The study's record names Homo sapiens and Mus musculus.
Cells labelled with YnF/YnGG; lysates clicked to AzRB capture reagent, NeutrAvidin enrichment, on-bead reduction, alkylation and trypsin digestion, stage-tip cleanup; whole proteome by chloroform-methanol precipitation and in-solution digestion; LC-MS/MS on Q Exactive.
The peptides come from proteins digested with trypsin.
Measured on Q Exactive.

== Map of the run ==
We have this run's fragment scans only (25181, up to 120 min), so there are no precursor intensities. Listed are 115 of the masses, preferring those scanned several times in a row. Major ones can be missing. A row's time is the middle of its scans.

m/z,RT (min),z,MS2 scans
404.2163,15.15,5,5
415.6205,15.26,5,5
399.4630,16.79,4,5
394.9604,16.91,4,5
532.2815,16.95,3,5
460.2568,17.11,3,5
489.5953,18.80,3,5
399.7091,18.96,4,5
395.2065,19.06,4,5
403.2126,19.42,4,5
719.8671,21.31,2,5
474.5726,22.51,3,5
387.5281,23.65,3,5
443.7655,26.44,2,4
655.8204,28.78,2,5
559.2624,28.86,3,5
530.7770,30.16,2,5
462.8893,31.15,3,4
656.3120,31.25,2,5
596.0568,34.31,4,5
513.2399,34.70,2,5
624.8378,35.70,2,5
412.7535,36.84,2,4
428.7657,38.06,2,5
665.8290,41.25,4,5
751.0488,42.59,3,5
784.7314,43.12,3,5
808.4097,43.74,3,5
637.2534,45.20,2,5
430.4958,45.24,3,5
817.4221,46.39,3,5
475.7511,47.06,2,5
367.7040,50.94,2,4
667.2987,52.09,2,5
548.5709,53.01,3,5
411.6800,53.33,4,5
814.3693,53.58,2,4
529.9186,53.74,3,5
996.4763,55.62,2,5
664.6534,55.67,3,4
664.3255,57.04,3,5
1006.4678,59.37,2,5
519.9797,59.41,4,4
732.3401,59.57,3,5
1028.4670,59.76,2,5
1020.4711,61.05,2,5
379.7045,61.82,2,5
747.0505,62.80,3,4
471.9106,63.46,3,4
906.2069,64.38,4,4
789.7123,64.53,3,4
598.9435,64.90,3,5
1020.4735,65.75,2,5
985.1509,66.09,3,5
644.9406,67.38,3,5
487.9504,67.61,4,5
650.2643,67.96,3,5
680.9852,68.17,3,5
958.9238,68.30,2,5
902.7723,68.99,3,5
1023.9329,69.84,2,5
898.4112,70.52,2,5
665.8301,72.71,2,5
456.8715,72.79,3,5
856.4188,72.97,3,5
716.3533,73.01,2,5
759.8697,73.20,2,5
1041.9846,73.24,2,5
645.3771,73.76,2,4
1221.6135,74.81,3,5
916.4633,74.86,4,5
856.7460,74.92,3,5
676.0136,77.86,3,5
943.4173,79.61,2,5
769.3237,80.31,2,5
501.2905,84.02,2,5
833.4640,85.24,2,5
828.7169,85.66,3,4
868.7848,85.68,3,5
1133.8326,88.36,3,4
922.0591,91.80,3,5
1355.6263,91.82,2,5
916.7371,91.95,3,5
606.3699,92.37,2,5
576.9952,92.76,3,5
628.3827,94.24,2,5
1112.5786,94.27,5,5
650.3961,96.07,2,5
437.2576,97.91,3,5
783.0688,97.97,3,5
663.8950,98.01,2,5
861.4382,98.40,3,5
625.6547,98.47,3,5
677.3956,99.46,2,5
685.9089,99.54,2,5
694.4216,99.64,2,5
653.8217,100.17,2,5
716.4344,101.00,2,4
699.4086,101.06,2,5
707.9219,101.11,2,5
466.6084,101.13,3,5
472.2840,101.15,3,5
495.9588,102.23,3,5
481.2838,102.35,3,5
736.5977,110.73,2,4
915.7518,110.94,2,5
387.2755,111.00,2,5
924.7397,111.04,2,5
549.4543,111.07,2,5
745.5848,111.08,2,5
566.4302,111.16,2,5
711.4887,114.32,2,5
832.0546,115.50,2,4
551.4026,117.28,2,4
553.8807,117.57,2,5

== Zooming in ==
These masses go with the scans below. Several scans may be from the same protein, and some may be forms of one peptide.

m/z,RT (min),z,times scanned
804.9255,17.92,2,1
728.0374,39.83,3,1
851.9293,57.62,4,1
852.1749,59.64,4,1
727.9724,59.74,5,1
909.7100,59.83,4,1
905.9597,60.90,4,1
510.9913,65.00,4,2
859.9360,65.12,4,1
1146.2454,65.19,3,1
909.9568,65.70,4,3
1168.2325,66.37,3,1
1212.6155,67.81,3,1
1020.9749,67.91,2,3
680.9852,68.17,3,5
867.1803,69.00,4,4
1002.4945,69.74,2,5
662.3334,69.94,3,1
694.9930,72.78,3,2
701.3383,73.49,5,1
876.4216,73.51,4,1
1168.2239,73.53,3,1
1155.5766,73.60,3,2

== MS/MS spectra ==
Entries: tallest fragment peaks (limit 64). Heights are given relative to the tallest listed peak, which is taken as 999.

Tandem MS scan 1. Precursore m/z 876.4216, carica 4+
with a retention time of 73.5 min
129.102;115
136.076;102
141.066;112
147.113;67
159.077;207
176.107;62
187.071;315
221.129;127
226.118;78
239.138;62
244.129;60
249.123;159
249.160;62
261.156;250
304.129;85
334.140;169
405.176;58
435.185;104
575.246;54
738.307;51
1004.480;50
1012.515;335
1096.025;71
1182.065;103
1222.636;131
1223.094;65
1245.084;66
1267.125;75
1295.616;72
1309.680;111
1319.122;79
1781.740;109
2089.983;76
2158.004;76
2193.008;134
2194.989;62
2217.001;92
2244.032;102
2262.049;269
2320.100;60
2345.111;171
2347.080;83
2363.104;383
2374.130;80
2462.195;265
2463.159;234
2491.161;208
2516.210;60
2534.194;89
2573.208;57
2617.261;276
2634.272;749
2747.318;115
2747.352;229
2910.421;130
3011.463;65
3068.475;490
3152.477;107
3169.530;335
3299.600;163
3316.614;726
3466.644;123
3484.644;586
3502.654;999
Sequences that fit:
  GEFTGTYITAVTATS[+79.9663]NEIKESPLHGTQNTINK, probability 55%
  GEFTGTYITAVTAT[+79.9663]SNEIKESPLHGTQNTINK, probability 20%
  GEFTGTYITAVTATSNEIKES[+79.9663]PLHGTQNTINK, probability 15%
The fragments leave the site open.
Peak identities (top candidate): y1-H2O at 129.102, Imm-Y at 136.076, y1 at 147.113, a2 at 159.077, b2 at 187.071, int(FT-CO) at 221.129, y2-NH3 at 244.129, int(FT) at 249.123, y2 at 261.156, b3 at 334.140, b4 at 435.185, b6-H2O at 575.246, b7-H2O at 738.307, y27+++ at 1004.480, y9 at 1012.515, y19++ at 1096.025, y21++ at 1182.065, y11 at 1222.636, y22-NH3++ at 1223.094, y23++ at 1267.125, y12 at 1309.680, y18 at 2089.983, y20-H2O at 2244.032, y20 at 2262.049, y21-H2O at 2345.111, y21 at 2363.104, y22 at 2462.195, a23 at 2463.159, b23 at 2491.161, y23-NH3 at 2516.210, y24-NH3 at 2617.261, y24 at 2634.272, y25 at 2747.352, y26 at 2910.421, y27 at 3011.463, y28 at 3068.475, y29-NH3 at 3152.477, y29 at 3169.530, y30-NH3 at 3299.600, y30 at 3316.614, precursor at 3502.654

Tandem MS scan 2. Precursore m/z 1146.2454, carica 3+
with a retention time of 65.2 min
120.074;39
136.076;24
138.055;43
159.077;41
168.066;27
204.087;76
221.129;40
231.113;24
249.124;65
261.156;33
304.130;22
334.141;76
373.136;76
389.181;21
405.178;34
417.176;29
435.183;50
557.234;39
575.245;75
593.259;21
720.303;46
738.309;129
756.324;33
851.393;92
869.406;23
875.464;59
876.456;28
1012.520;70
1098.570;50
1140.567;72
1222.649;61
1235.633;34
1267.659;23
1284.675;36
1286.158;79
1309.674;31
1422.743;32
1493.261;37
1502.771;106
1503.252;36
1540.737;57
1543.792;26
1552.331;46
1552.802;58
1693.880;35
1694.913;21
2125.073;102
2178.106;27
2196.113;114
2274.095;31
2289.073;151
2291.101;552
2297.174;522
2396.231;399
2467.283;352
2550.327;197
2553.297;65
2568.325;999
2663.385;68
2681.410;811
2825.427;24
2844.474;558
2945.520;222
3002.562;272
Sequences that fit:
  GEFTGTYITAVTATSNEIK[+14.0157]ESPLHGTQNTINK, probability 45%
  GEFTGTYITAVTATSNE[+14.0157]IKESPLHGTQNTINK, probability 20%
  GEFTGTYITAVTATSNEIKE[+14.0157]SPLHGTQNTINK, probability 20%
  something else, probability 15%
The fragments leave the site open.
Peak identities (top candidate): Imm-Y at 136.076, a2 at 159.077, int(FT-CO) at 221.129, int(FT-H2O) at 231.113, int(FT) at 249.124, y2 at 261.156, b3 at 334.141, b4-H2O at 417.176, b4 at 435.183, b6-H2O at 575.245, b6 at 593.259, b7-H2O at 738.309, b7 at 756.324, b8-H2O at 851.393, b8 at 869.406, y8 at 875.464, y9 at 1012.520, y20++ at 1098.570, b11 at 1140.567, y11 at 1222.649, y24++ at 1284.675, y12 at 1309.674, y26++ at 1422.743, y28-NH3++ at 1493.261, y29-NH3++ at 1543.792, y19 at 2125.073, y20-H2O at 2178.106, y20 at 2196.113, y21 at 2297.174, y22 at 2396.231, y23 at 2467.283, y24-H2O at 2550.327, y24 at 2568.325, y25-H2O at 2663.385, y25 at 2681.410, y26 at 2844.474, y27 at 2945.520, y28 at 3002.562

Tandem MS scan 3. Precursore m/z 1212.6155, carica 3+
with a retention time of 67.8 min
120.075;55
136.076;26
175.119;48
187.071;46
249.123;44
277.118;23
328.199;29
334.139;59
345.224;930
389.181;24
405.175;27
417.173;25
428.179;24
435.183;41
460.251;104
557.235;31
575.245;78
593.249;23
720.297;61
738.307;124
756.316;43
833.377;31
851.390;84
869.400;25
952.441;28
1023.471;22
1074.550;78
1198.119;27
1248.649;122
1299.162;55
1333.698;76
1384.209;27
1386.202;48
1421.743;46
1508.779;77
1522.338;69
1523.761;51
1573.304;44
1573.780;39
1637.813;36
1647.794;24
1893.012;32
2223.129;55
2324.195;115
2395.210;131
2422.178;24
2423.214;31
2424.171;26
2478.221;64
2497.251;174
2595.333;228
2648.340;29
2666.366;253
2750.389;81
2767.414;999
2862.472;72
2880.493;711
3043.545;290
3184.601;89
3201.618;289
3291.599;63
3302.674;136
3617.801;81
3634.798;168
Sequences that fit:
  GEFTGTYITAVTATSNEIKESPLH[+57.0215]GTQNTINKR, probability 15%
  GEFTGTYITAVTATSNEIKESPLHGTQNTINK[+57.0215]R, probability 10%
  GEFTGTYITAVTATSNEIK[+57.0215]ESPLHGTQNTINKR, probability 10%
  something else, probability 65%
The fragments leave the site open.
Peak identities (top candidate): Imm-Y at 136.076, y1 at 175.119, b2 at 187.071, int(FT) at 249.123, int(EF) at 277.118, b3 at 334.139, b4-H2O at 417.173, b4 at 435.183, b6-H2O at 575.245, b6 at 593.249, b7-H2O at 738.307, b7 at 756.316, b8-H2O at 851.390, b8 at 869.400, b9-H2O at 952.441, b10-H2O at 1023.471, y21++ at 1198.119, y22++ at 1248.649, y24++ at 1333.698, y25++ at 1384.209, y16 at 1893.012, y19 at 2223.129, y20 at 2324.195, y21 at 2395.210, y22-H2O at 2478.221, y23 at 2595.333, y24-H2O at 2648.340, y24 at 2666.366, y25-NH3 at 2750.389, y25 at 2767.414, y26-H2O at 2862.472, y26 at 2880.493, y27 at 3043.545, y29-NH3 at 3184.601, y29 at 3201.618, y30 at 3302.674

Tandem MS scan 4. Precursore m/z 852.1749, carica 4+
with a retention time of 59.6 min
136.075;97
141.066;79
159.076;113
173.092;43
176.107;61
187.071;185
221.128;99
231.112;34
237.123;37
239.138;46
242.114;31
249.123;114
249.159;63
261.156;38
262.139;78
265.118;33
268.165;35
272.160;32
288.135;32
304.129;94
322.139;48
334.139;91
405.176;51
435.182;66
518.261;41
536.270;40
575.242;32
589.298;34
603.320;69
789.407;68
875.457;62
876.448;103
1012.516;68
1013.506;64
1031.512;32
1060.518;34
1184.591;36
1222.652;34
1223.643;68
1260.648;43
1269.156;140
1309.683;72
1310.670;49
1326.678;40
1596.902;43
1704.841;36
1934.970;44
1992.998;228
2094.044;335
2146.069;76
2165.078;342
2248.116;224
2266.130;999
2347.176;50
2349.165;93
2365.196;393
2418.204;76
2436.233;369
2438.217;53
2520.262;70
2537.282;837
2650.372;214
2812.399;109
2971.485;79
Sequences that fit:
  GEFTGTYITAVTATSN[-17.0265]EIKESPLHGTQNTINK, probability 65%
  something else, probability 35%
Peak identities: Imm-Y at 136.075, a2 at 159.076, int(TA) at 173.092, b2 at 187.071, int(FT-CO) at 221.128, int(FT-H2O) at 231.112, int(TY-CO) at 237.123, int(FT) at 249.123, y2 at 261.156, int(TY) at 265.118, int(TAV) at 272.160, int(GTY-H2O) at 304.129, int(GTY) at 322.139, b3 at 334.139, b6-H2O at 575.242, y11-NH3++ at 603.320, y8 at 875.457, y9 at 1012.516, y11 at 1222.652, y24++ at 1269.156, y12 at 1309.683, y18 at 1992.998, y19 at 2094.044, y20 at 2165.078, y21-H2O at 2248.116, y21 at 2266.130, y22-H2O at 2347.176, y22 at 2365.196, y23-H2O at 2418.204, y23 at 2436.233, y24-NH3 at 2520.262, y24 at 2537.282, y25 at 2650.372, y28 at 2971.485

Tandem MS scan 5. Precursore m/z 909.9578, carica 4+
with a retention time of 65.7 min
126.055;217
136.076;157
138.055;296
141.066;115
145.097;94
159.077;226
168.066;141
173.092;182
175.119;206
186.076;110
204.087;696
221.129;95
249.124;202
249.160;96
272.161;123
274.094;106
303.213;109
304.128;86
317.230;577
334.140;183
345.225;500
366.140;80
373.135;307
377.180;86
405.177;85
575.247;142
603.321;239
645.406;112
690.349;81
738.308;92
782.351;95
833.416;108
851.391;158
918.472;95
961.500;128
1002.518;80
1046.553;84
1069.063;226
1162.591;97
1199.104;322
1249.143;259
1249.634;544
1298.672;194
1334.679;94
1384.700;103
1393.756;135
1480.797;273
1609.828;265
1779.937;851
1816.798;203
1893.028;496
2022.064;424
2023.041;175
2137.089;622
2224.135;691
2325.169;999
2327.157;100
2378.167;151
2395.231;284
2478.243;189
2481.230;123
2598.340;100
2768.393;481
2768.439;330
Sequences that fit:
  GEFTGTYITAVTATSNEIK[+58.0055]ESPLHGTQNTINKR, probability 25%
  something else, probability 75%
Peak identities: Imm-Y at 136.076, a2 at 159.077, y1 at 175.119, int(TAV) at 272.161, y2 at 303.213, b3 at 334.140, b6-H2O at 575.247, b7-H2O at 738.308, b8-H2O at 851.391, y18++ at 1069.063, y22++ at 1249.143, y22++ 13C at 1249.634, y23++ at 1298.672, y25++ at 1384.700, y17 at 2023.041, y18 at 2137.089, y19 at 2224.135, y20 at 2325.169, y21-H2O at 2378.167, y25 at 2768.439

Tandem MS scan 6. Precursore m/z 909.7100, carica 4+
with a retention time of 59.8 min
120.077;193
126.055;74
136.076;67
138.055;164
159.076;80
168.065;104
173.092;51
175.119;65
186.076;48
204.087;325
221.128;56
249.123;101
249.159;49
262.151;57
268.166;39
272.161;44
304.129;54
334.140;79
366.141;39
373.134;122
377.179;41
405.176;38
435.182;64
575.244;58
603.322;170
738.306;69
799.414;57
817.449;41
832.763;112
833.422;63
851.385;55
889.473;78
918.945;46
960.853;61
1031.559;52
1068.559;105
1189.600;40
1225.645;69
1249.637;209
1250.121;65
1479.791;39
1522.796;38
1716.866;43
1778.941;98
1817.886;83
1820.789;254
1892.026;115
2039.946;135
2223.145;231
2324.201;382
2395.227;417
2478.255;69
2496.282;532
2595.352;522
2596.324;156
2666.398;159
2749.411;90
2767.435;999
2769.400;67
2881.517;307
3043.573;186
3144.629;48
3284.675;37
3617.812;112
Sequences that fit:
  GEFTGTYITAVTATSNEIKESPLH[+57.0215]GTQNTINKR, probability 60%
  GEFTGTYITAVTATSNEIKESPLHGTQNTINK[+57.0215]R, probability 15%
  something else, probability 25%
The fragments leave the site open.
Peak identities (top candidate): Imm-Y at 136.076, a2 at 159.076, int(TA) at 173.092, y1 at 175.119, int(FT-CO) at 221.128, int(FT) at 249.123, int(TAV) at 272.161, b3 at 334.140, b4 at 435.182, b6-H2O at 575.244, b7-H2O at 738.306, y22+++ at 832.763, b8-H2O at 851.385, y24+++ at 889.473, y26+++ at 960.853, y9 at 1031.559, y18++ at 1068.559, y21-NH3++ at 1189.600, y10 at 1225.645, y13 at 1522.796, y31-NH3++ at 1716.866, y19 at 2223.145, y20 at 2324.201, y21 at 2395.227, y22-H2O at 2478.255, y22 at 2496.282, y23 at 2595.352, y24 at 2666.398, y25-H2O at 2749.411, y25 at 2767.435, y27 at 3043.573, y28 at 3144.629, y30-H2O at 3284.675

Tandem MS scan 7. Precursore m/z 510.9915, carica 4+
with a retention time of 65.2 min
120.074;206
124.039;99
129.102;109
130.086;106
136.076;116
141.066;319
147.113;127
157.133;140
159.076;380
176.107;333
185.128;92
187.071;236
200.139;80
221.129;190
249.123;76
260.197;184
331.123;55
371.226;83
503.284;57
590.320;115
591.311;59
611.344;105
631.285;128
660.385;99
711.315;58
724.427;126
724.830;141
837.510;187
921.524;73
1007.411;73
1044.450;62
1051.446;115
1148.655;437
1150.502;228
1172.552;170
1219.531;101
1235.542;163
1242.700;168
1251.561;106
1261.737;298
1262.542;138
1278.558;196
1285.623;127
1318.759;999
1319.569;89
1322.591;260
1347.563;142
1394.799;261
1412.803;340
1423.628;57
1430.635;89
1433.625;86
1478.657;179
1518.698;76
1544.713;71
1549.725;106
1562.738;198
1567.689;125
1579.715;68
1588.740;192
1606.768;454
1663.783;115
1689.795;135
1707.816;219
Sequences that fit: none found

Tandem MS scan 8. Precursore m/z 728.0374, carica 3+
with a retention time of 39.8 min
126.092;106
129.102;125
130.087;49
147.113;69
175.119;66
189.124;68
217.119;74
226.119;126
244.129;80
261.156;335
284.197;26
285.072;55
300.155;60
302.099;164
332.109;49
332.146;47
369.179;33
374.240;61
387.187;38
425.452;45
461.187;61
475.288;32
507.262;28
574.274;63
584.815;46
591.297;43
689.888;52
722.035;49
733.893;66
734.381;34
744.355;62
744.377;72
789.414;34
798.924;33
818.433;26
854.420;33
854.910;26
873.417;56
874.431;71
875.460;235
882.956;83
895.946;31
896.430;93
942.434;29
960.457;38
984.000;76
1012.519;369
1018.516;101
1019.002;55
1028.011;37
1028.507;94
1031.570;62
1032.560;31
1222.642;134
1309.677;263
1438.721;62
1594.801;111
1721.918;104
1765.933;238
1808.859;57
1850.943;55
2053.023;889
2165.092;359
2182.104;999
Sequences that fit:
  ATSNEIKESPLHGTQNTINK, probability 90%
Peak identities: y1-H2O at 129.102, y1-NH3 at 130.087, y1 at 147.113, y2-NH3 at 244.129, y2 at 261.156, y3 at 374.240, y4 at 475.288, precursor-H2O+++ at 722.035, b7 at 744.377, y7 at 818.433, b16++ at 854.420, b8 at 873.417, y8 at 875.460, b17-H2O++ at 895.946, b17-NH3++ at 896.430, b9-H2O at 942.434, b9 at 960.457, y9 at 1012.519, b19++ at 1018.516, y11 at 1222.642, y12 at 1309.677, y13 at 1438.721, b17 at 1808.859, precursor at 2182.104

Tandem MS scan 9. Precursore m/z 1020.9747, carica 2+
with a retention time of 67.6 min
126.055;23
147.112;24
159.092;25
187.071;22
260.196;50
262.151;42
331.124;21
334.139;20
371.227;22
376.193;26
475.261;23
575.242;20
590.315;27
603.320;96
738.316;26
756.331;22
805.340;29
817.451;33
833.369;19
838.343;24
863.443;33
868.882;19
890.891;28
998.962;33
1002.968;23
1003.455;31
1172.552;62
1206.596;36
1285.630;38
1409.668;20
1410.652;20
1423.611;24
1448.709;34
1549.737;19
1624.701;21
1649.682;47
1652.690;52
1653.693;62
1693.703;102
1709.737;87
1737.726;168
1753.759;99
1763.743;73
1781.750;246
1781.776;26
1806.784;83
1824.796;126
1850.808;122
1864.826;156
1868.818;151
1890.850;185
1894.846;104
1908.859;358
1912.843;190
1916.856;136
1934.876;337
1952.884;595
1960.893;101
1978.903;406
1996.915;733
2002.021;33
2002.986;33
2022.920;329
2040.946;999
Sequences that fit: no confident match

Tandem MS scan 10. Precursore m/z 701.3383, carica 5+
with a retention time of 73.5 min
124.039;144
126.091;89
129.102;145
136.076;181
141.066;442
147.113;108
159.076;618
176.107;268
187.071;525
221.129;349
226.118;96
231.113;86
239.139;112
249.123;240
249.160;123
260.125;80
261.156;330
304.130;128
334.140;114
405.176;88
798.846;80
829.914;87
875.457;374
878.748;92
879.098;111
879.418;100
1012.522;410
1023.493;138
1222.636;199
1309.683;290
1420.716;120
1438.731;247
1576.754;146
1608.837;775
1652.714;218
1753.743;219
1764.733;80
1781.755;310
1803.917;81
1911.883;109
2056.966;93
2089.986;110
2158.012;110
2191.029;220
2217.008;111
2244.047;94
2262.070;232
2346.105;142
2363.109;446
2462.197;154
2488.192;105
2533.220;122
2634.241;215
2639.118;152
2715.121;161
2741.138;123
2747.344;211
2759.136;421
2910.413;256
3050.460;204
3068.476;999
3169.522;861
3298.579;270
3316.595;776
Sequences that fit:
  GEFTGTY[+79.9663]ITAVTATSNEIKESPLHGTQNTINK, probability 30%
  GEFTGTYITAVTATS[+79.9663]NEIKESPLHGTQNTINK, probability 15%
  GEFTGT[+79.9663]YITAVTATSNEIKESPLHGTQNTINK, probability 15%
  GEFTGTYIT[+79.9663]AVTATSNEIKESPLHGTQNTINK, probability 10%
  something else, probability 30%
The fragments leave the site open.
Peak identities (top candidate): y1-H2O at 129.102, Imm-Y at 136.076, y1 at 147.113, a2 at 159.076, b2 at 187.071, int(FT-CO) at 221.129, int(FT-H2O) at 231.113, int(FT) at 249.123, int(TGT) at 260.125, y2 at 261.156, b3 at 334.140, y8 at 875.457, y9 at 1012.522, y28+++ at 1023.493, y11 at 1222.636, y12 at 1309.683, y13-H2O at 1420.716, y13 at 1438.731, y29-NH3++ at 1576.754, y26 at 2910.413, y28-H2O at 3050.460, y28 at 3068.476, y29 at 3169.522, y30-H2O at 3298.579, y30 at 3316.595

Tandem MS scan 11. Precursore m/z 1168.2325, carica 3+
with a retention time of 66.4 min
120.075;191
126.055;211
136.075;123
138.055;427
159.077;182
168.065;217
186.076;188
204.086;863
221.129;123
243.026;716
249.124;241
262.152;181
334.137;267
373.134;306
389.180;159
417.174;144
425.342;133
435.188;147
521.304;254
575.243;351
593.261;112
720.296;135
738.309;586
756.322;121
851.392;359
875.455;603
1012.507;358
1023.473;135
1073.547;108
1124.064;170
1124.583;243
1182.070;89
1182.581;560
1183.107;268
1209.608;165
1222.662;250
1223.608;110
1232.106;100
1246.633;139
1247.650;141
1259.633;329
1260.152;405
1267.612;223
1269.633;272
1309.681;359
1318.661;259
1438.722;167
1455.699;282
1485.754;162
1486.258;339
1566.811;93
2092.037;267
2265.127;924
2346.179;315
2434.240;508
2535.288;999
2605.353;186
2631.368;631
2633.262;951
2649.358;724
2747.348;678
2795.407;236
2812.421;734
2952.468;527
Relative to scan 8, the neutral mass is about 1320.59 Da heavier. The peaks in common include that scan's y8, y9, y11, y12 and y13.
Sequences that fit:
  GEFTGTYITAVTATS[+79.9663]NEIKESPLHGTQNTINK, probability 50%
  GEFTGTYITAVTAT[+79.9663]SNEIKESPLHGTQNTINK, probability 25%
  GEFTGTYITAVT[+79.9663]ATSNEIKESPLHGTQNTINK, probability 10%
  something else, probability 15%
The fragments leave the site open.
Peak identities (top candidate): Imm-Y at 136.075, a2 at 159.077, b3 at 334.137, b4-H2O at 417.174, b4 at 435.188, b6-H2O at 575.243, b6 at 593.261, b7-H2O at 738.309, b7 at 756.322, b8-H2O at 851.392, y8 at 875.455, y9 at 1012.507, b10-H2O at 1023.473, y21++ at 1182.070, y11 at 1222.662, b12-H2O at 1223.608, y12 at 1309.681, y13 at 1438.722, y26++ at 1455.699, y28-H3PO4++ at 1485.754, y28-H3PO4++ 13C at 1486.258, y14 at 1566.811, y21-H3PO4 at 2265.127, y25-H3PO4 at 2649.358, y25 at 2747.348, y26-H3PO4 at 2812.421

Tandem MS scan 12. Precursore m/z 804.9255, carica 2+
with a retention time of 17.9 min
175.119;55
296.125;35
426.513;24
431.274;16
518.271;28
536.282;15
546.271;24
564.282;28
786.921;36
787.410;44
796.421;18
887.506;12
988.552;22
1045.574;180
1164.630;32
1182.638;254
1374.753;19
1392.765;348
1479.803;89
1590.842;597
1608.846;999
Sequences that fit:
  ESPLHGTQNTINK[+14.0157]R, probability 85%
  something else, probability 15%
Peak identities: y1 at 175.119, b3-H2O at 296.125, y3 at 431.274, a5 at 536.282, b5-H2O at 546.271, b5 at 564.282, precursor-NH3++ at 796.421, y7 at 887.506, y8 at 988.552, y9 at 1045.574, y10-H2O at 1164.630, y10 at 1182.638, y12-H2O at 1374.753, y12 at 1392.765, y13 at 1479.803, precursor at 1608.846

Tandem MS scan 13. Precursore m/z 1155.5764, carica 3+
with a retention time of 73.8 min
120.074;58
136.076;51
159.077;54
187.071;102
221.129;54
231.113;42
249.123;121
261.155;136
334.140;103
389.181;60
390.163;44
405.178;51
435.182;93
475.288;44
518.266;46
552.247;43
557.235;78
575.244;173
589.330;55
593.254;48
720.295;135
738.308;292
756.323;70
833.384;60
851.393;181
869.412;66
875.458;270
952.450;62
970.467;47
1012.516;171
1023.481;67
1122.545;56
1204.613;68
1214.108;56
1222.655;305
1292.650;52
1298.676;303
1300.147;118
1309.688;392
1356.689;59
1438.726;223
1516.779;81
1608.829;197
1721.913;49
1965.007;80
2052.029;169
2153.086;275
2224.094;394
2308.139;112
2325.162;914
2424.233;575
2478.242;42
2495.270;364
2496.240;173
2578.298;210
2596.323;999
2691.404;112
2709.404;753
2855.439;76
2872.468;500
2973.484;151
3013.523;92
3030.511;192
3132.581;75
Relative to scan 8, the neutral mass is about 1282.62 Da heavier. Recurring here: scan 8's y2, y4, y8, y9, y11, y12 and y13.
Sequences that fit:
  GEFTGTYITAVTATSNEIK[+42.0106]ESPLHGTQNTINK, probability 90%
Peak identities: Imm-Y at 136.076, a2 at 159.077, b2 at 187.071, int(FT-CO) at 221.129, int(FT-H2O) at 231.113, int(FT) at 249.123, y2 at 261.155, b3 at 334.140, b4 at 435.182, y4 at 475.288, b6-H2O at 575.244, y5 at 589.330, b6 at 593.254, b7-H2O at 738.308, b7 at 756.323, b8-H2O at 851.393, b8 at 869.412, y8 at 875.458, b9-H2O at 952.450, y9 at 1012.516, b10-H2O at 1023.481, b11-H2O at 1122.545, y11 at 1222.655, y12-NH3 at 1292.650, y24++ at 1298.676, y12 at 1309.688, y13 at 1438.726, y14 at 1608.829, y15 at 1721.913, y17 at 1965.007, y18 at 2052.029, y19 at 2153.086, y20 at 2224.094, y21-NH3 at 2308.139, y21 at 2325.162, y22 at 2424.233, y23-NH3 at 2478.242, y23 at 2495.270, y24-H2O at 2578.298, y24 at 2596.323, y25-H2O at 2691.404, y25 at 2709.404, y26-NH3 at 2855.439, y26 at 2872.468, y27 at 2973.484, y28-NH3 at 3013.523, y28 at 3030.511

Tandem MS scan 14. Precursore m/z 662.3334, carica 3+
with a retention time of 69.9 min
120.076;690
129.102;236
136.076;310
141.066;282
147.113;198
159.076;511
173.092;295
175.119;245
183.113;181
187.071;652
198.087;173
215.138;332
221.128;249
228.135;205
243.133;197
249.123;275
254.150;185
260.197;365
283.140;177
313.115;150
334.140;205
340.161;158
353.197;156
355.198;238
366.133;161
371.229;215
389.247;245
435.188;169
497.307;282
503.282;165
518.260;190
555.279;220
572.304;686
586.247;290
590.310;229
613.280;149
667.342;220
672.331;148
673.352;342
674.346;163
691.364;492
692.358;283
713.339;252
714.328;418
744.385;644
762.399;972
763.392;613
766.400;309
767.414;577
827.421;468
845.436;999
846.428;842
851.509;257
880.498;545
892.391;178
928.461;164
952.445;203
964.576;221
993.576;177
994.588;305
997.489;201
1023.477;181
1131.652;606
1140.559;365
Against scan 13, the neutral mass is about 1479.73 Da lighter. Recurring here: that scan's b2, b3 and b4. Moved by the same mass: scan 13's y21 to 845.436 (y8 here).
Sequences that fit:
  GEFTGTYITAVT[-18.0106]ATSNEIK, probability 50%
  GEFTGTYITAVTATS[-18.0106]NEIK, probability 35%
  something else, probability 15%
The fragments leave the site open.
Peak identities (top candidate): y1-H2O at 129.102, Imm-Y at 136.076, y1 at 147.113, a2 at 159.076, int(TA) at 173.092, int(VT[-18.0106]) at 183.113, b2 at 187.071, int(IT) at 215.138, int(FT-CO) at 221.128, int(EI) at 243.133, int(FT) at 249.123, int(AVT[-18.0106]) at 254.150, y2 at 260.197, b3 at 334.140, int(TAVT[-18.0106]) at 355.198, y3-H2O at 371.229, b4 at 435.188, y4 at 503.282, y5-H2O at 572.304, y5 at 590.310, y6-H2O at 673.352, y6 at 691.364, y7-H2O at 744.385, y7 at 762.399, y8-H2O at 827.421, y8 at 845.436, b9-H2O at 952.445, b10-H2O at 1023.477, b11 at 1140.559

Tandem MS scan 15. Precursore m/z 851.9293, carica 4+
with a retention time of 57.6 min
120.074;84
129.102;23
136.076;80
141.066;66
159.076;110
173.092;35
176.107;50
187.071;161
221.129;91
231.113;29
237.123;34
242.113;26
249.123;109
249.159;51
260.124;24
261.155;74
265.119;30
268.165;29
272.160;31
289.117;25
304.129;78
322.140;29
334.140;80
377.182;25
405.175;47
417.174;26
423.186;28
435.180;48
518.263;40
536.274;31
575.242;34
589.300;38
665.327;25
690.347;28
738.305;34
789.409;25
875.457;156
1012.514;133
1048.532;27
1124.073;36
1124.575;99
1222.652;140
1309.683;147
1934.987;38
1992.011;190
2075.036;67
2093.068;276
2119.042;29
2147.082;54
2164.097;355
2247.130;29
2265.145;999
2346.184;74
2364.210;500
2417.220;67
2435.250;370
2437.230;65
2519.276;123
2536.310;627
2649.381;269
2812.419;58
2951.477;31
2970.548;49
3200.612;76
Sequences that fit:
  GEFTGTYITAVTATS[-18.0106]NEIKESPLHGTQNTINK, probability 30%
  GEFTGTYITAVTATSNEIKE[-18.0106]SPLHGTQNTINK, probability 20%
  GEFTGTYITAVTATSNE[-18.0106]IKESPLHGTQNTINK, probability 20%
  GEFTGTYITAVTAT[-18.0106]SNEIKESPLHGTQNTINK, probability 5%
  something else, probability 25%
The fragments leave the site open.
Peak identities (top candidate): y1-H2O at 129.102, Imm-Y at 136.076, a2 at 159.076, int(TA) at 173.092, b2 at 187.071, int(FT-CO) at 221.129, int(FT-H2O) at 231.113, int(TY-CO) at 237.123, int(ATS[-18.0106]) at 242.113, int(FT) at 249.123, int(TGT) at 260.124, y2 at 261.155, int(TY) at 265.119, int(TAV) at 272.160, int(GTY-H2O) at 304.129, int(GTY) at 322.140, b3 at 334.140, b4-H2O at 417.174, int(TGTY) at 423.186, b6-H2O at 575.242, b7-H2O at 738.305, y8 at 875.457, y9 at 1012.514, y21-H2O++ at 1124.073, y11 at 1222.652, y12 at 1309.683, y18 at 1992.011, y19-H2O at 2075.036, y19 at 2093.068, y20-NH3 at 2147.082, y20 at 2164.097, y21-H2O at 2247.130, y21 at 2265.145, y22-H2O at 2346.184, y22 at 2364.210, y23-H2O at 2417.220, y23 at 2435.250, y24-NH3 at 2519.276, y24 at 2536.310, y25 at 2649.381, y30-H2O at 3200.612

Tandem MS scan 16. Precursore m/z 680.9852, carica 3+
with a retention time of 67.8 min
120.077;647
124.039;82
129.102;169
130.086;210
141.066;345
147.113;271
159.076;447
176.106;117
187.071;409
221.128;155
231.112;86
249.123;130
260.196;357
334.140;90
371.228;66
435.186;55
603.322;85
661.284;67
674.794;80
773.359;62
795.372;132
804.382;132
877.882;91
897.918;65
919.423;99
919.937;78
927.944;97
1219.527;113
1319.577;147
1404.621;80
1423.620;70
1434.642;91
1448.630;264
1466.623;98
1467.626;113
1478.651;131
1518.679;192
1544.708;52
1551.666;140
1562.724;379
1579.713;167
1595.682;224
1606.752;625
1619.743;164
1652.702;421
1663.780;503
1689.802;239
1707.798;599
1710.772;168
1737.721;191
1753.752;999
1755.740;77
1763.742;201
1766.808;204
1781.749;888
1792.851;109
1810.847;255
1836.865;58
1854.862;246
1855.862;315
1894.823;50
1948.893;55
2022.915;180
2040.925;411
Sequences that fit: none found

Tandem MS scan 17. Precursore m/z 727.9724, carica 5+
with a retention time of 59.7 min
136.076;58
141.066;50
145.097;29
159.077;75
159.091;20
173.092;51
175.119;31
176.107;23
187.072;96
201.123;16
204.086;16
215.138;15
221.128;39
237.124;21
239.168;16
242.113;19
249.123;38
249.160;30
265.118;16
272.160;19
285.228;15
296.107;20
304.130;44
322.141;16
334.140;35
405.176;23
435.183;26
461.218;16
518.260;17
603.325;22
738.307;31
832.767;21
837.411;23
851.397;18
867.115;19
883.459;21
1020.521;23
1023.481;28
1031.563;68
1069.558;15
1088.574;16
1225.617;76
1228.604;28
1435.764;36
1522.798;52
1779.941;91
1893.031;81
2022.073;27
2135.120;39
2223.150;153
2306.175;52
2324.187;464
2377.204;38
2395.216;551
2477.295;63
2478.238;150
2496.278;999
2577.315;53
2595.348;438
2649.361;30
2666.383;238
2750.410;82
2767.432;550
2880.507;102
Relative to scan 13, the neutral mass is about 171.12 Da heavier. Recurring here: scan 13's b2, b3 and b4. Shifted by that mass: scan 13's y14 to 1779.941 (y15 here), y15 to 1893.031 (y16 here), y18 to 2223.150 (y19 here), y19 to 2324.187 (y20 here), y20 to 2395.216 (y21 here).
Sequences that fit:
  GEFTGTYITAVTATSNEIKESPLHGTQNTINK[+57.0215]R, probability 50%
  GEFTGTYITAVTATSNEIKESPLH[+57.0215]GTQNTINKR, probability 15%
  something else, probability 35%
The fragments leave the site open.
Peak identities (top candidate): Imm-Y at 136.076, int(TA-CO) at 145.097, a2 at 159.077, int(TA) at 173.092, y1 at 175.119, b2 at 187.072, int(VT) at 201.123, int(IT) at 215.138, int(FT-CO) at 221.128, int(TY-CO) at 237.124, int(FT) at 249.123, int(TY) at 265.118, int(TAV) at 272.160, int(GTY-H2O) at 304.130, int(GTY) at 322.141, b3 at 334.140, b4 at 435.183, b7-H2O at 738.307, y22+++ at 832.767, b8-H2O at 851.397, b10-H2O at 1023.481, y8 at 1031.563, y9 at 1088.574, y10 at 1225.617, y12 at 1435.764, y13 at 1522.798, y15 at 1779.941, y16 at 1893.031, y17 at 2022.073, y19 at 2223.150, y20-H2O at 2306.175, y20 at 2324.187, y21-H2O at 2377.204, y21 at 2395.216, y22-H2O at 2478.238, y22 at 2496.278, y23-H2O at 2577.315, y23 at 2595.348, y24-NH3 at 2649.361, y24 at 2666.383, y25-NH3 at 2750.410, y25 at 2767.432, y26 at 2880.507

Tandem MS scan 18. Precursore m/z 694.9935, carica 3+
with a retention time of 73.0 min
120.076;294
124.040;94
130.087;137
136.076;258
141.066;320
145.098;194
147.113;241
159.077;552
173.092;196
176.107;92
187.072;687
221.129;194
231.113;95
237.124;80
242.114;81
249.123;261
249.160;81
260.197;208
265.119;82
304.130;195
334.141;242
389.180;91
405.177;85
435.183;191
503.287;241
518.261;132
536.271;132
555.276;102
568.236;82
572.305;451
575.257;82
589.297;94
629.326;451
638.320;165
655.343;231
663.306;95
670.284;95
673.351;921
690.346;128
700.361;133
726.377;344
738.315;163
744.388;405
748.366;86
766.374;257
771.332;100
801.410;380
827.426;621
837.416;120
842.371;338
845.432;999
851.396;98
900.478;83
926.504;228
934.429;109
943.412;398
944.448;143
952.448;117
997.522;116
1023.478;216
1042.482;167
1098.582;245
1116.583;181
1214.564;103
Relative to scan 13, this peptide measures about 1381.75 Da lighter. Shared peaks include scan 13's b2, b3 and b4. Shifted by that mass: scan 13's y18 to 670.284 (y5 here), y19 to 771.332 (y6 here), y21 to 943.412 (y8 here), y22 to 1042.482 (y9 here), y24 to 1214.564 (y11 here).
Sequences that fit:
  GEFTGTYITAVTATS[+79.9663]NEIK, probability 98%
Peak identities: y1-NH3 at 130.087, Imm-Y at 136.076, int(TA-CO) at 145.098, y1 at 147.113, a2 at 159.077, int(TA) at 173.092, b2 at 187.072, int(FT-CO) at 221.129, int(FT-H2O) at 231.113, int(TY-CO) at 237.124, int(FT) at 249.123, y2 at 260.197, int(TY) at 265.119, b3 at 334.141, b4 at 435.183, y4 at 503.287, y5-H3PO4 at 572.305, y5 at 670.284, y6-H3PO4 at 673.351, b7-H2O at 738.315, y7-H3PO4 at 744.388, y6 at 771.332, y7 at 842.371, y8-H3PO4 at 845.432, b8-H2O at 851.396, y8 at 943.412, b9-H2O at 952.448, b10-H2O at 1023.478, y9 at 1042.482, y11-H3PO4 at 1116.583, y11 at 1214.564

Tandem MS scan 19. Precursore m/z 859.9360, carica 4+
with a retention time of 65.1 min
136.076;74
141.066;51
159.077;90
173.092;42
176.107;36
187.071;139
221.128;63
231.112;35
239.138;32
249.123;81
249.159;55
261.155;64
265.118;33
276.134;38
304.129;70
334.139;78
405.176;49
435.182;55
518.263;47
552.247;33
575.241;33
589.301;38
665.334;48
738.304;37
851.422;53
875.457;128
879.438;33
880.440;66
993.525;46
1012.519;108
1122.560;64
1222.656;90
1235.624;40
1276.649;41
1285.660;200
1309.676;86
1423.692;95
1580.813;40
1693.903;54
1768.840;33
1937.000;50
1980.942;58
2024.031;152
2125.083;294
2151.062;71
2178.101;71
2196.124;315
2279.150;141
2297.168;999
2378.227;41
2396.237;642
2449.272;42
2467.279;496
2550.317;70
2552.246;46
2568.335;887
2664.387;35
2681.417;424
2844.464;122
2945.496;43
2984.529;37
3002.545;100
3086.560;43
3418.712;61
Against scan 13, this peptide measures about 27.99 Da lighter. The peaks in common include scan 13's b2, b3, b4, y2, y8, y9, y11 and y12. Moved by the same mass: that scan's y14 to 1580.813, y15 to 1693.903, y17 to 1937.000, y18 to 2024.031, y19 to 2125.083.
Sequences that fit:
  GEFTGTYITAVTATSNEIK[+14.0157]ESPLHGTQNTINK, probability 60%
  GEFTGTYITAVTATSNEIKE[+14.0157]SPLHGTQNTINK, probability 25%
  GEFTGTYITAVTATSNE[+14.0157]IKESPLHGTQNTINK, probability 5%
The fragments leave the site open.
Peak identities (top candidate): Imm-Y at 136.076, a2 at 159.077, int(TA) at 173.092, b2 at 187.071, int(FT-CO) at 221.128, int(FT-H2O) at 231.112, int(FT) at 249.123, y2 at 261.155, int(TY) at 265.118, b3 at 334.139, b4 at 435.182, b6-H2O at 575.241, b7-H2O at 738.304, y8 at 875.457, y9 at 1012.519, b11-H2O at 1122.560, y11 at 1222.656, y12 at 1309.676, y14 at 1580.813, y15 at 1693.903, y17 at 1937.000, y18 at 2024.031, y19 at 2125.083, y20-H2O at 2178.101, y20 at 2196.124, y21-H2O at 2279.150, y21 at 2297.168, y22-H2O at 2378.227, y22 at 2396.237, y23-H2O at 2449.272, y23 at 2467.279, y24-H2O at 2550.317, y24 at 2568.335, y25-NH3 at 2664.387, y25 at 2681.417, y26 at 2844.464, y27 at 2945.496, y28-H2O at 2984.529, y28 at 3002.545, y29-NH3 at 3086.560

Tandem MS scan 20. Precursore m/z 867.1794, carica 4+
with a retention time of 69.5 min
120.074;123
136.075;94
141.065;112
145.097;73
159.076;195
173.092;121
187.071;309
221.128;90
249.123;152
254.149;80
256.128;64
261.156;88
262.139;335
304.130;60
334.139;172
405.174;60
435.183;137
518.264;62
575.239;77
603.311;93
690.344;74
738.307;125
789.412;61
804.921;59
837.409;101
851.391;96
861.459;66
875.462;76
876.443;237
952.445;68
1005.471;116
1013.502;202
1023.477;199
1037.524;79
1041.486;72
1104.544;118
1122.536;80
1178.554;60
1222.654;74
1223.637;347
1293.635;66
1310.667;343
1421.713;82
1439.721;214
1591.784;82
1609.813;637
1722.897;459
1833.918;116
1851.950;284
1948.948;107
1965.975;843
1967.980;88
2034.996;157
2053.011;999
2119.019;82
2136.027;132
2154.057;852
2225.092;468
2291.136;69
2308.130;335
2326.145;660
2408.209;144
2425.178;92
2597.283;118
Against scan 13, this peptide measures about 0.98 Da heavier. Recurring here: scan 13's b2, b3, b4, y2, y8 and y11. Shifted by that mass: that scan's y14 to 1609.813, y15 to 1722.897, y17 to 1965.975, y18 to 2053.011, y19 to 2154.057.
Sequences that fit:
  GEFTGTYITAVTATSNEIK[+43.0058]ESPLHGTQNTINK, probability 70%
  something else, probability 30%
Peak identities: Imm-Y at 136.075, int(TA-CO) at 145.097, a2 at 159.076, int(TA) at 173.092, b2 at 187.071, int(FT-CO) at 221.128, int(FT) at 249.123, y2 at 261.156, b3 at 334.139, b4 at 435.183, b6-H2O at 575.239, y11-NH3++ at 603.311, b7-H2O at 738.307, b8-H2O at 851.391, y8 at 875.462, b9-H2O at 952.445, b19-H2O++ at 1005.471, b10-H2O at 1023.477, b10 at 1041.486, y20-NH3++ at 1104.544, b21++ at 1122.536, y11 at 1222.654, y13-NH3 at 1421.713, y14-H2O at 1591.784, y14 at 1609.813, y15 at 1722.897, y16-H2O at 1833.918, y16 at 1851.950, y17-NH3 at 1948.948, y17 at 1965.975, y18-H2O at 2034.996, y18 at 2053.011, y19-H2O at 2136.027, y19 at 2154.057, y20 at 2225.092, y21-H2O at 2308.130, y21 at 2326.145, y22-NH3 at 2408.209, y22 at 2425.178, y24 at 2597.283

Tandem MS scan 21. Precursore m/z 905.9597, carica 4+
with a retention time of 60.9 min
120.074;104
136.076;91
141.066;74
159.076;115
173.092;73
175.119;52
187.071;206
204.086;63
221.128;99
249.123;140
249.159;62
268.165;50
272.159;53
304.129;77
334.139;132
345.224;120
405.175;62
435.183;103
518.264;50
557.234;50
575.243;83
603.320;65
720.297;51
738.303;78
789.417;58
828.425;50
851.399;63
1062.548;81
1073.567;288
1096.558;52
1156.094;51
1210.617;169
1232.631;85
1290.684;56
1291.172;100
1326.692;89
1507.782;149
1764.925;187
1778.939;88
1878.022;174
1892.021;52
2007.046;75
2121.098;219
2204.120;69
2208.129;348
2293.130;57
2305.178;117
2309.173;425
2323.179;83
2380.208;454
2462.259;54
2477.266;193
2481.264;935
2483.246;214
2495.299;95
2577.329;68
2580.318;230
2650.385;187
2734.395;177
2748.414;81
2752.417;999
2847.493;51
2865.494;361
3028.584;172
Relative to scan 13, the neutral mass is about 156.10 Da heavier. Shared peaks include scan 13's b2, b3 and b4. Shifted by that mass: that scan's y14 to 1764.925 (y15 here), y15 to 1878.022 (y16 here), y17 to 2121.098 (y18 here), y18 to 2208.129 (y19 here), y19 to 2309.173 (y20 here).
Sequences that fit:
  GEFTGTYITAVTATSNEIKESPLHGTQNTINK[+42.0106]R, probability 85%
  something else, probability 15%
Peak identities: Imm-Y at 136.076, a2 at 159.076, int(TA) at 173.092, y1 at 175.119, b2 at 187.071, int(FT-CO) at 221.128, int(FT) at 249.123, int(TAV) at 272.159, b3 at 334.139, y2 at 345.224, b4 at 435.183, b6-H2O at 575.243, b7-H2O at 738.303, b8-H2O at 851.399, y9 at 1073.567, y30+++ at 1096.558, y10 at 1210.617, y22-NH3++ at 1232.631, y23++ at 1290.684, y13 at 1507.782, y15 at 1764.925, y16 at 1878.022, y17 at 2007.046, y18 at 2121.098, y19 at 2208.129, y20 at 2309.173, y21 at 2380.208, y22 at 2481.264, y23 at 2580.318, y25-H2O at 2734.395, y25 at 2752.417, y26-H2O at 2847.493, y26 at 2865.494, y27 at 3028.584

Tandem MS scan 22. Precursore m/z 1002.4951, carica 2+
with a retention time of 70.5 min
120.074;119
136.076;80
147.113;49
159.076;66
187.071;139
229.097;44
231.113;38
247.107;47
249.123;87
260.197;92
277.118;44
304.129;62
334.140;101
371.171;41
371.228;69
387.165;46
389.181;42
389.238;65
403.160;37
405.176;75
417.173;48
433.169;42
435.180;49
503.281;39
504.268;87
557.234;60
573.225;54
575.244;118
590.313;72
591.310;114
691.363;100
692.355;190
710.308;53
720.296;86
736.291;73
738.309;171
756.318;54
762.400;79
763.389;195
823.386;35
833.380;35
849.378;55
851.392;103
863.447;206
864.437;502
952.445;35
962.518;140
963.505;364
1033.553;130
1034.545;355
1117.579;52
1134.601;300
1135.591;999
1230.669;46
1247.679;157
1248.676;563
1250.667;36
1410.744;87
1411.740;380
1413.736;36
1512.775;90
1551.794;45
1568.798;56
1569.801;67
Relative to scan 18, this peptide measures about 78.98 Da lighter. The peaks in common include that scan's b2, b3, b4, y1 and y2. Shifted by that mass: scan 18's y5 to 591.310, y6 to 692.355, y7 to 763.389, y8 to 864.437, y9 to 963.505.
Sequences that fit:
  GEFTGTYITAVTATSN[+0.9840]EIK, probability 95%
Peak identities: Imm-Y at 136.076, y1 at 147.113, a2 at 159.076, b2 at 187.071, int(FT-H2O) at 231.113, int(FT) at 249.123, y2 at 260.197, int(EF) at 277.118, b3 at 334.140, y3-H2O at 371.228, y3 at 389.238, b4-H2O at 417.173, b4 at 435.180, y4 at 504.268, b6-H2O at 575.244, y5 at 591.310, y6 at 692.355, b7-H2O at 738.309, b7 at 756.318, y7 at 763.389, b8-H2O at 851.392, y8 at 864.437, b9-H2O at 952.445, y9 at 963.505, y10 at 1034.545, y11-H2O at 1117.579, y11 at 1135.591, y12-H2O at 1230.669, y12 at 1248.676, y13 at 1411.740, y14 at 1512.775, y15-H2O at 1551.794, y15 at 1569.801

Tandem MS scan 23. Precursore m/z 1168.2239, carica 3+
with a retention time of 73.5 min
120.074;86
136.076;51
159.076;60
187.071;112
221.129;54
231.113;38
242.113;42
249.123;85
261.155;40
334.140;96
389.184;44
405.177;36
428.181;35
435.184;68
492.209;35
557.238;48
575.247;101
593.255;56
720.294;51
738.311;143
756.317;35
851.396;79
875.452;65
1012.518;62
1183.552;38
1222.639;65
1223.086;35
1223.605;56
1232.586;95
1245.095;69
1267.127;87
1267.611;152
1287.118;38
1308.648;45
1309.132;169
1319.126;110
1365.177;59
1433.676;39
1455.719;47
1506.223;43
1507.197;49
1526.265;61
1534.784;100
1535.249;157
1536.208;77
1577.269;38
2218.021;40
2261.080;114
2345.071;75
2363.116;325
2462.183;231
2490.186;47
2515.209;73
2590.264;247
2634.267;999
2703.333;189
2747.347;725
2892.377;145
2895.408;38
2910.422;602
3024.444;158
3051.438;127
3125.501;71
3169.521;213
Against scan 18, this peptide measures about 1419.69 Da heavier. Recurring here: scan 18's b2, b3 and b4. Moved by the same mass: scan 18's y8 to 2363.116 (y21 here), y9 to 2462.183 (y22 here), y11 to 2634.267 (y24 here).
Sequences that fit:
  GEFTGTYITAVTATSNEIKES[+79.9663]PLHGTQNTINK, probability 75%
  GEFTGTYITAVTATS[+79.9663]NEIKESPLHGTQNTINK, probability 5%
  something else, probability 20%
The fragments leave the site open.
Peak identities (top candidate): Imm-Y at 136.076, a2 at 159.076, b2 at 187.071, int(FT-CO) at 221.129, int(FT-H2O) at 231.113, int(FT) at 249.123, y2 at 261.155, b3 at 334.140, b4 at 435.184, b5 at 492.209, b6-H2O at 575.247, b6 at 593.255, b7-H2O at 738.311, b7 at 756.317, b8-H2O at 851.396, y8 at 875.452, y9 at 1012.518, y11 at 1222.639, y22-NH3++ at 1223.086, b12-H2O at 1223.605, y23++ at 1267.127, y24-H2O++ at 1308.648, y24-NH3++ at 1309.132, y25-H2O++ at 1365.177, y26++ at 1455.719, y27++ at 1506.223, y28-NH3++ at 1526.265, y21-H2O at 2345.071, y21 at 2363.116, y22 at 2462.183, y23-H2O at 2515.209, y24 at 2634.267, y25 at 2747.347, y26-H2O at 2892.377, y26 at 2910.422, y28-NH3 at 3051.438, y29 at 3169.521

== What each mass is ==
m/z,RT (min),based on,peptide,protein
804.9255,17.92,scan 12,ESPLHGTQNTINK[+14.0157]R,"AVD of Gallus gallus, a contaminant"
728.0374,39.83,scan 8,ATSNEIKESPLHGTQNTINK,"AVD of Gallus gallus, a contaminant"
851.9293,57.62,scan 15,GEFTGTYITAVTATS[-18.0106]NEIKESPLHGTQNTINK (only a guess),"AVD of Gallus gallus, a contaminant, if the peptide is right"
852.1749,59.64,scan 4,GEFTGTYITAVTATSN[-17.0265]EIKESPLHGTQNTINK (uncertain),"AVD of Gallus gallus, a contaminant, if the peptide is right"
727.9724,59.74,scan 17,GEFTGTYITAVTATSNEIKESPLHGTQNTINK[+57.0215]R (uncertain),"AVD of Gallus gallus, a contaminant, if the peptide is right"
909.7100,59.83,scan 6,GEFTGTYITAVTATSNEIKESPLH[+57.0215]GTQNTINKR (uncertain),"AVD of Gallus gallus, a contaminant, if the peptide is right"
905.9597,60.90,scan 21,GEFTGTYITAVTATSNEIKESPLHGTQNTINK[+42.0106]R,"AVD of Gallus gallus, a contaminant"
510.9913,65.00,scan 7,unassigned,-
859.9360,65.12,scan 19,GEFTGTYITAVTATSNEIK[+14.0157]ESPLHGTQNTINK (site uncertain),"AVD of Gallus gallus, a contaminant"
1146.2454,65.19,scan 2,GEFTGTYITAVTATSNEIK[+14.0157]ESPLHGTQNTINK (site uncertain),"AVD of Gallus gallus, a contaminant"
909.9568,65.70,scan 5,GEFTGTYITAVTATSNEIK[+58.0055]ESPLHGTQNTINKR (only a guess),"AVD of Gallus gallus, a contaminant, if the peptide is right"
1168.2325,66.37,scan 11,GEFTGTYITAVTATS[+79.9663]NEIKESPLHGTQNTINK (site uncertain),"AVD of Gallus gallus, a contaminant"
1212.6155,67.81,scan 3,GEFTGTYITAVTATSNEIKESPLH[+57.0215]GTQNTINKR (only a guess),"AVD of Gallus gallus, a contaminant, if the peptide is right"
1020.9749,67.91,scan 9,unassigned,-
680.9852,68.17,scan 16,unassigned,-
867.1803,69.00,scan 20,GEFTGTYITAVTATSNEIK[+43.0058]ESPLHGTQNTINK (uncertain),"AVD of Gallus gallus, a contaminant, if the peptide is right"
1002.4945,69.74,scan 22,GEFTGTYITAVTATSN[+0.9840]EIK,"AVD of Gallus gallus, a contaminant"
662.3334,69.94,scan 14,GEFTGTYITAVT[-18.0106]ATSNEIK (site uncertain),"AVD of Gallus gallus, a contaminant"
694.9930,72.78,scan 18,GEFTGTYITAVTATS[+79.9663]NEIK,"AVD of Gallus gallus, a contaminant"
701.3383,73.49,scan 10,GEFTGTY[+79.9663]ITAVTATSNEIKESPLHGTQNTINK (only a guess),"AVD of Gallus gallus, a contaminant, if the peptide is right"
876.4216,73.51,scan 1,GEFTGTYITAVTATS[+79.9663]NEIKESPLHGTQNTINK (site uncertain),"AVD of Gallus gallus, a contaminant"
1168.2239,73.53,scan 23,GEFTGTYITAVTATSNEIKES[+79.9663]PLHGTQNTINK (uncertain),"AVD of Gallus gallus, a contaminant, if the peptide is right"
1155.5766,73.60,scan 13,GEFTGTYITAVTATSNEIK[+42.0106]ESPLHGTQNTINK,"AVD of Gallus gallus, a contaminant"

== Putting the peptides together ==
- Scans 1, 2, 8, 11, 12, 13, 14, 18, 19, 21 and 22: 5 peptides of Avidin (AVD, P02701, Gallus gallus), a common contaminant. These scans cover residues 51-83 of its 152 residues. Scans 3, 4, 5, 6, 10, 15, 17, 20 and 23 may belong here too.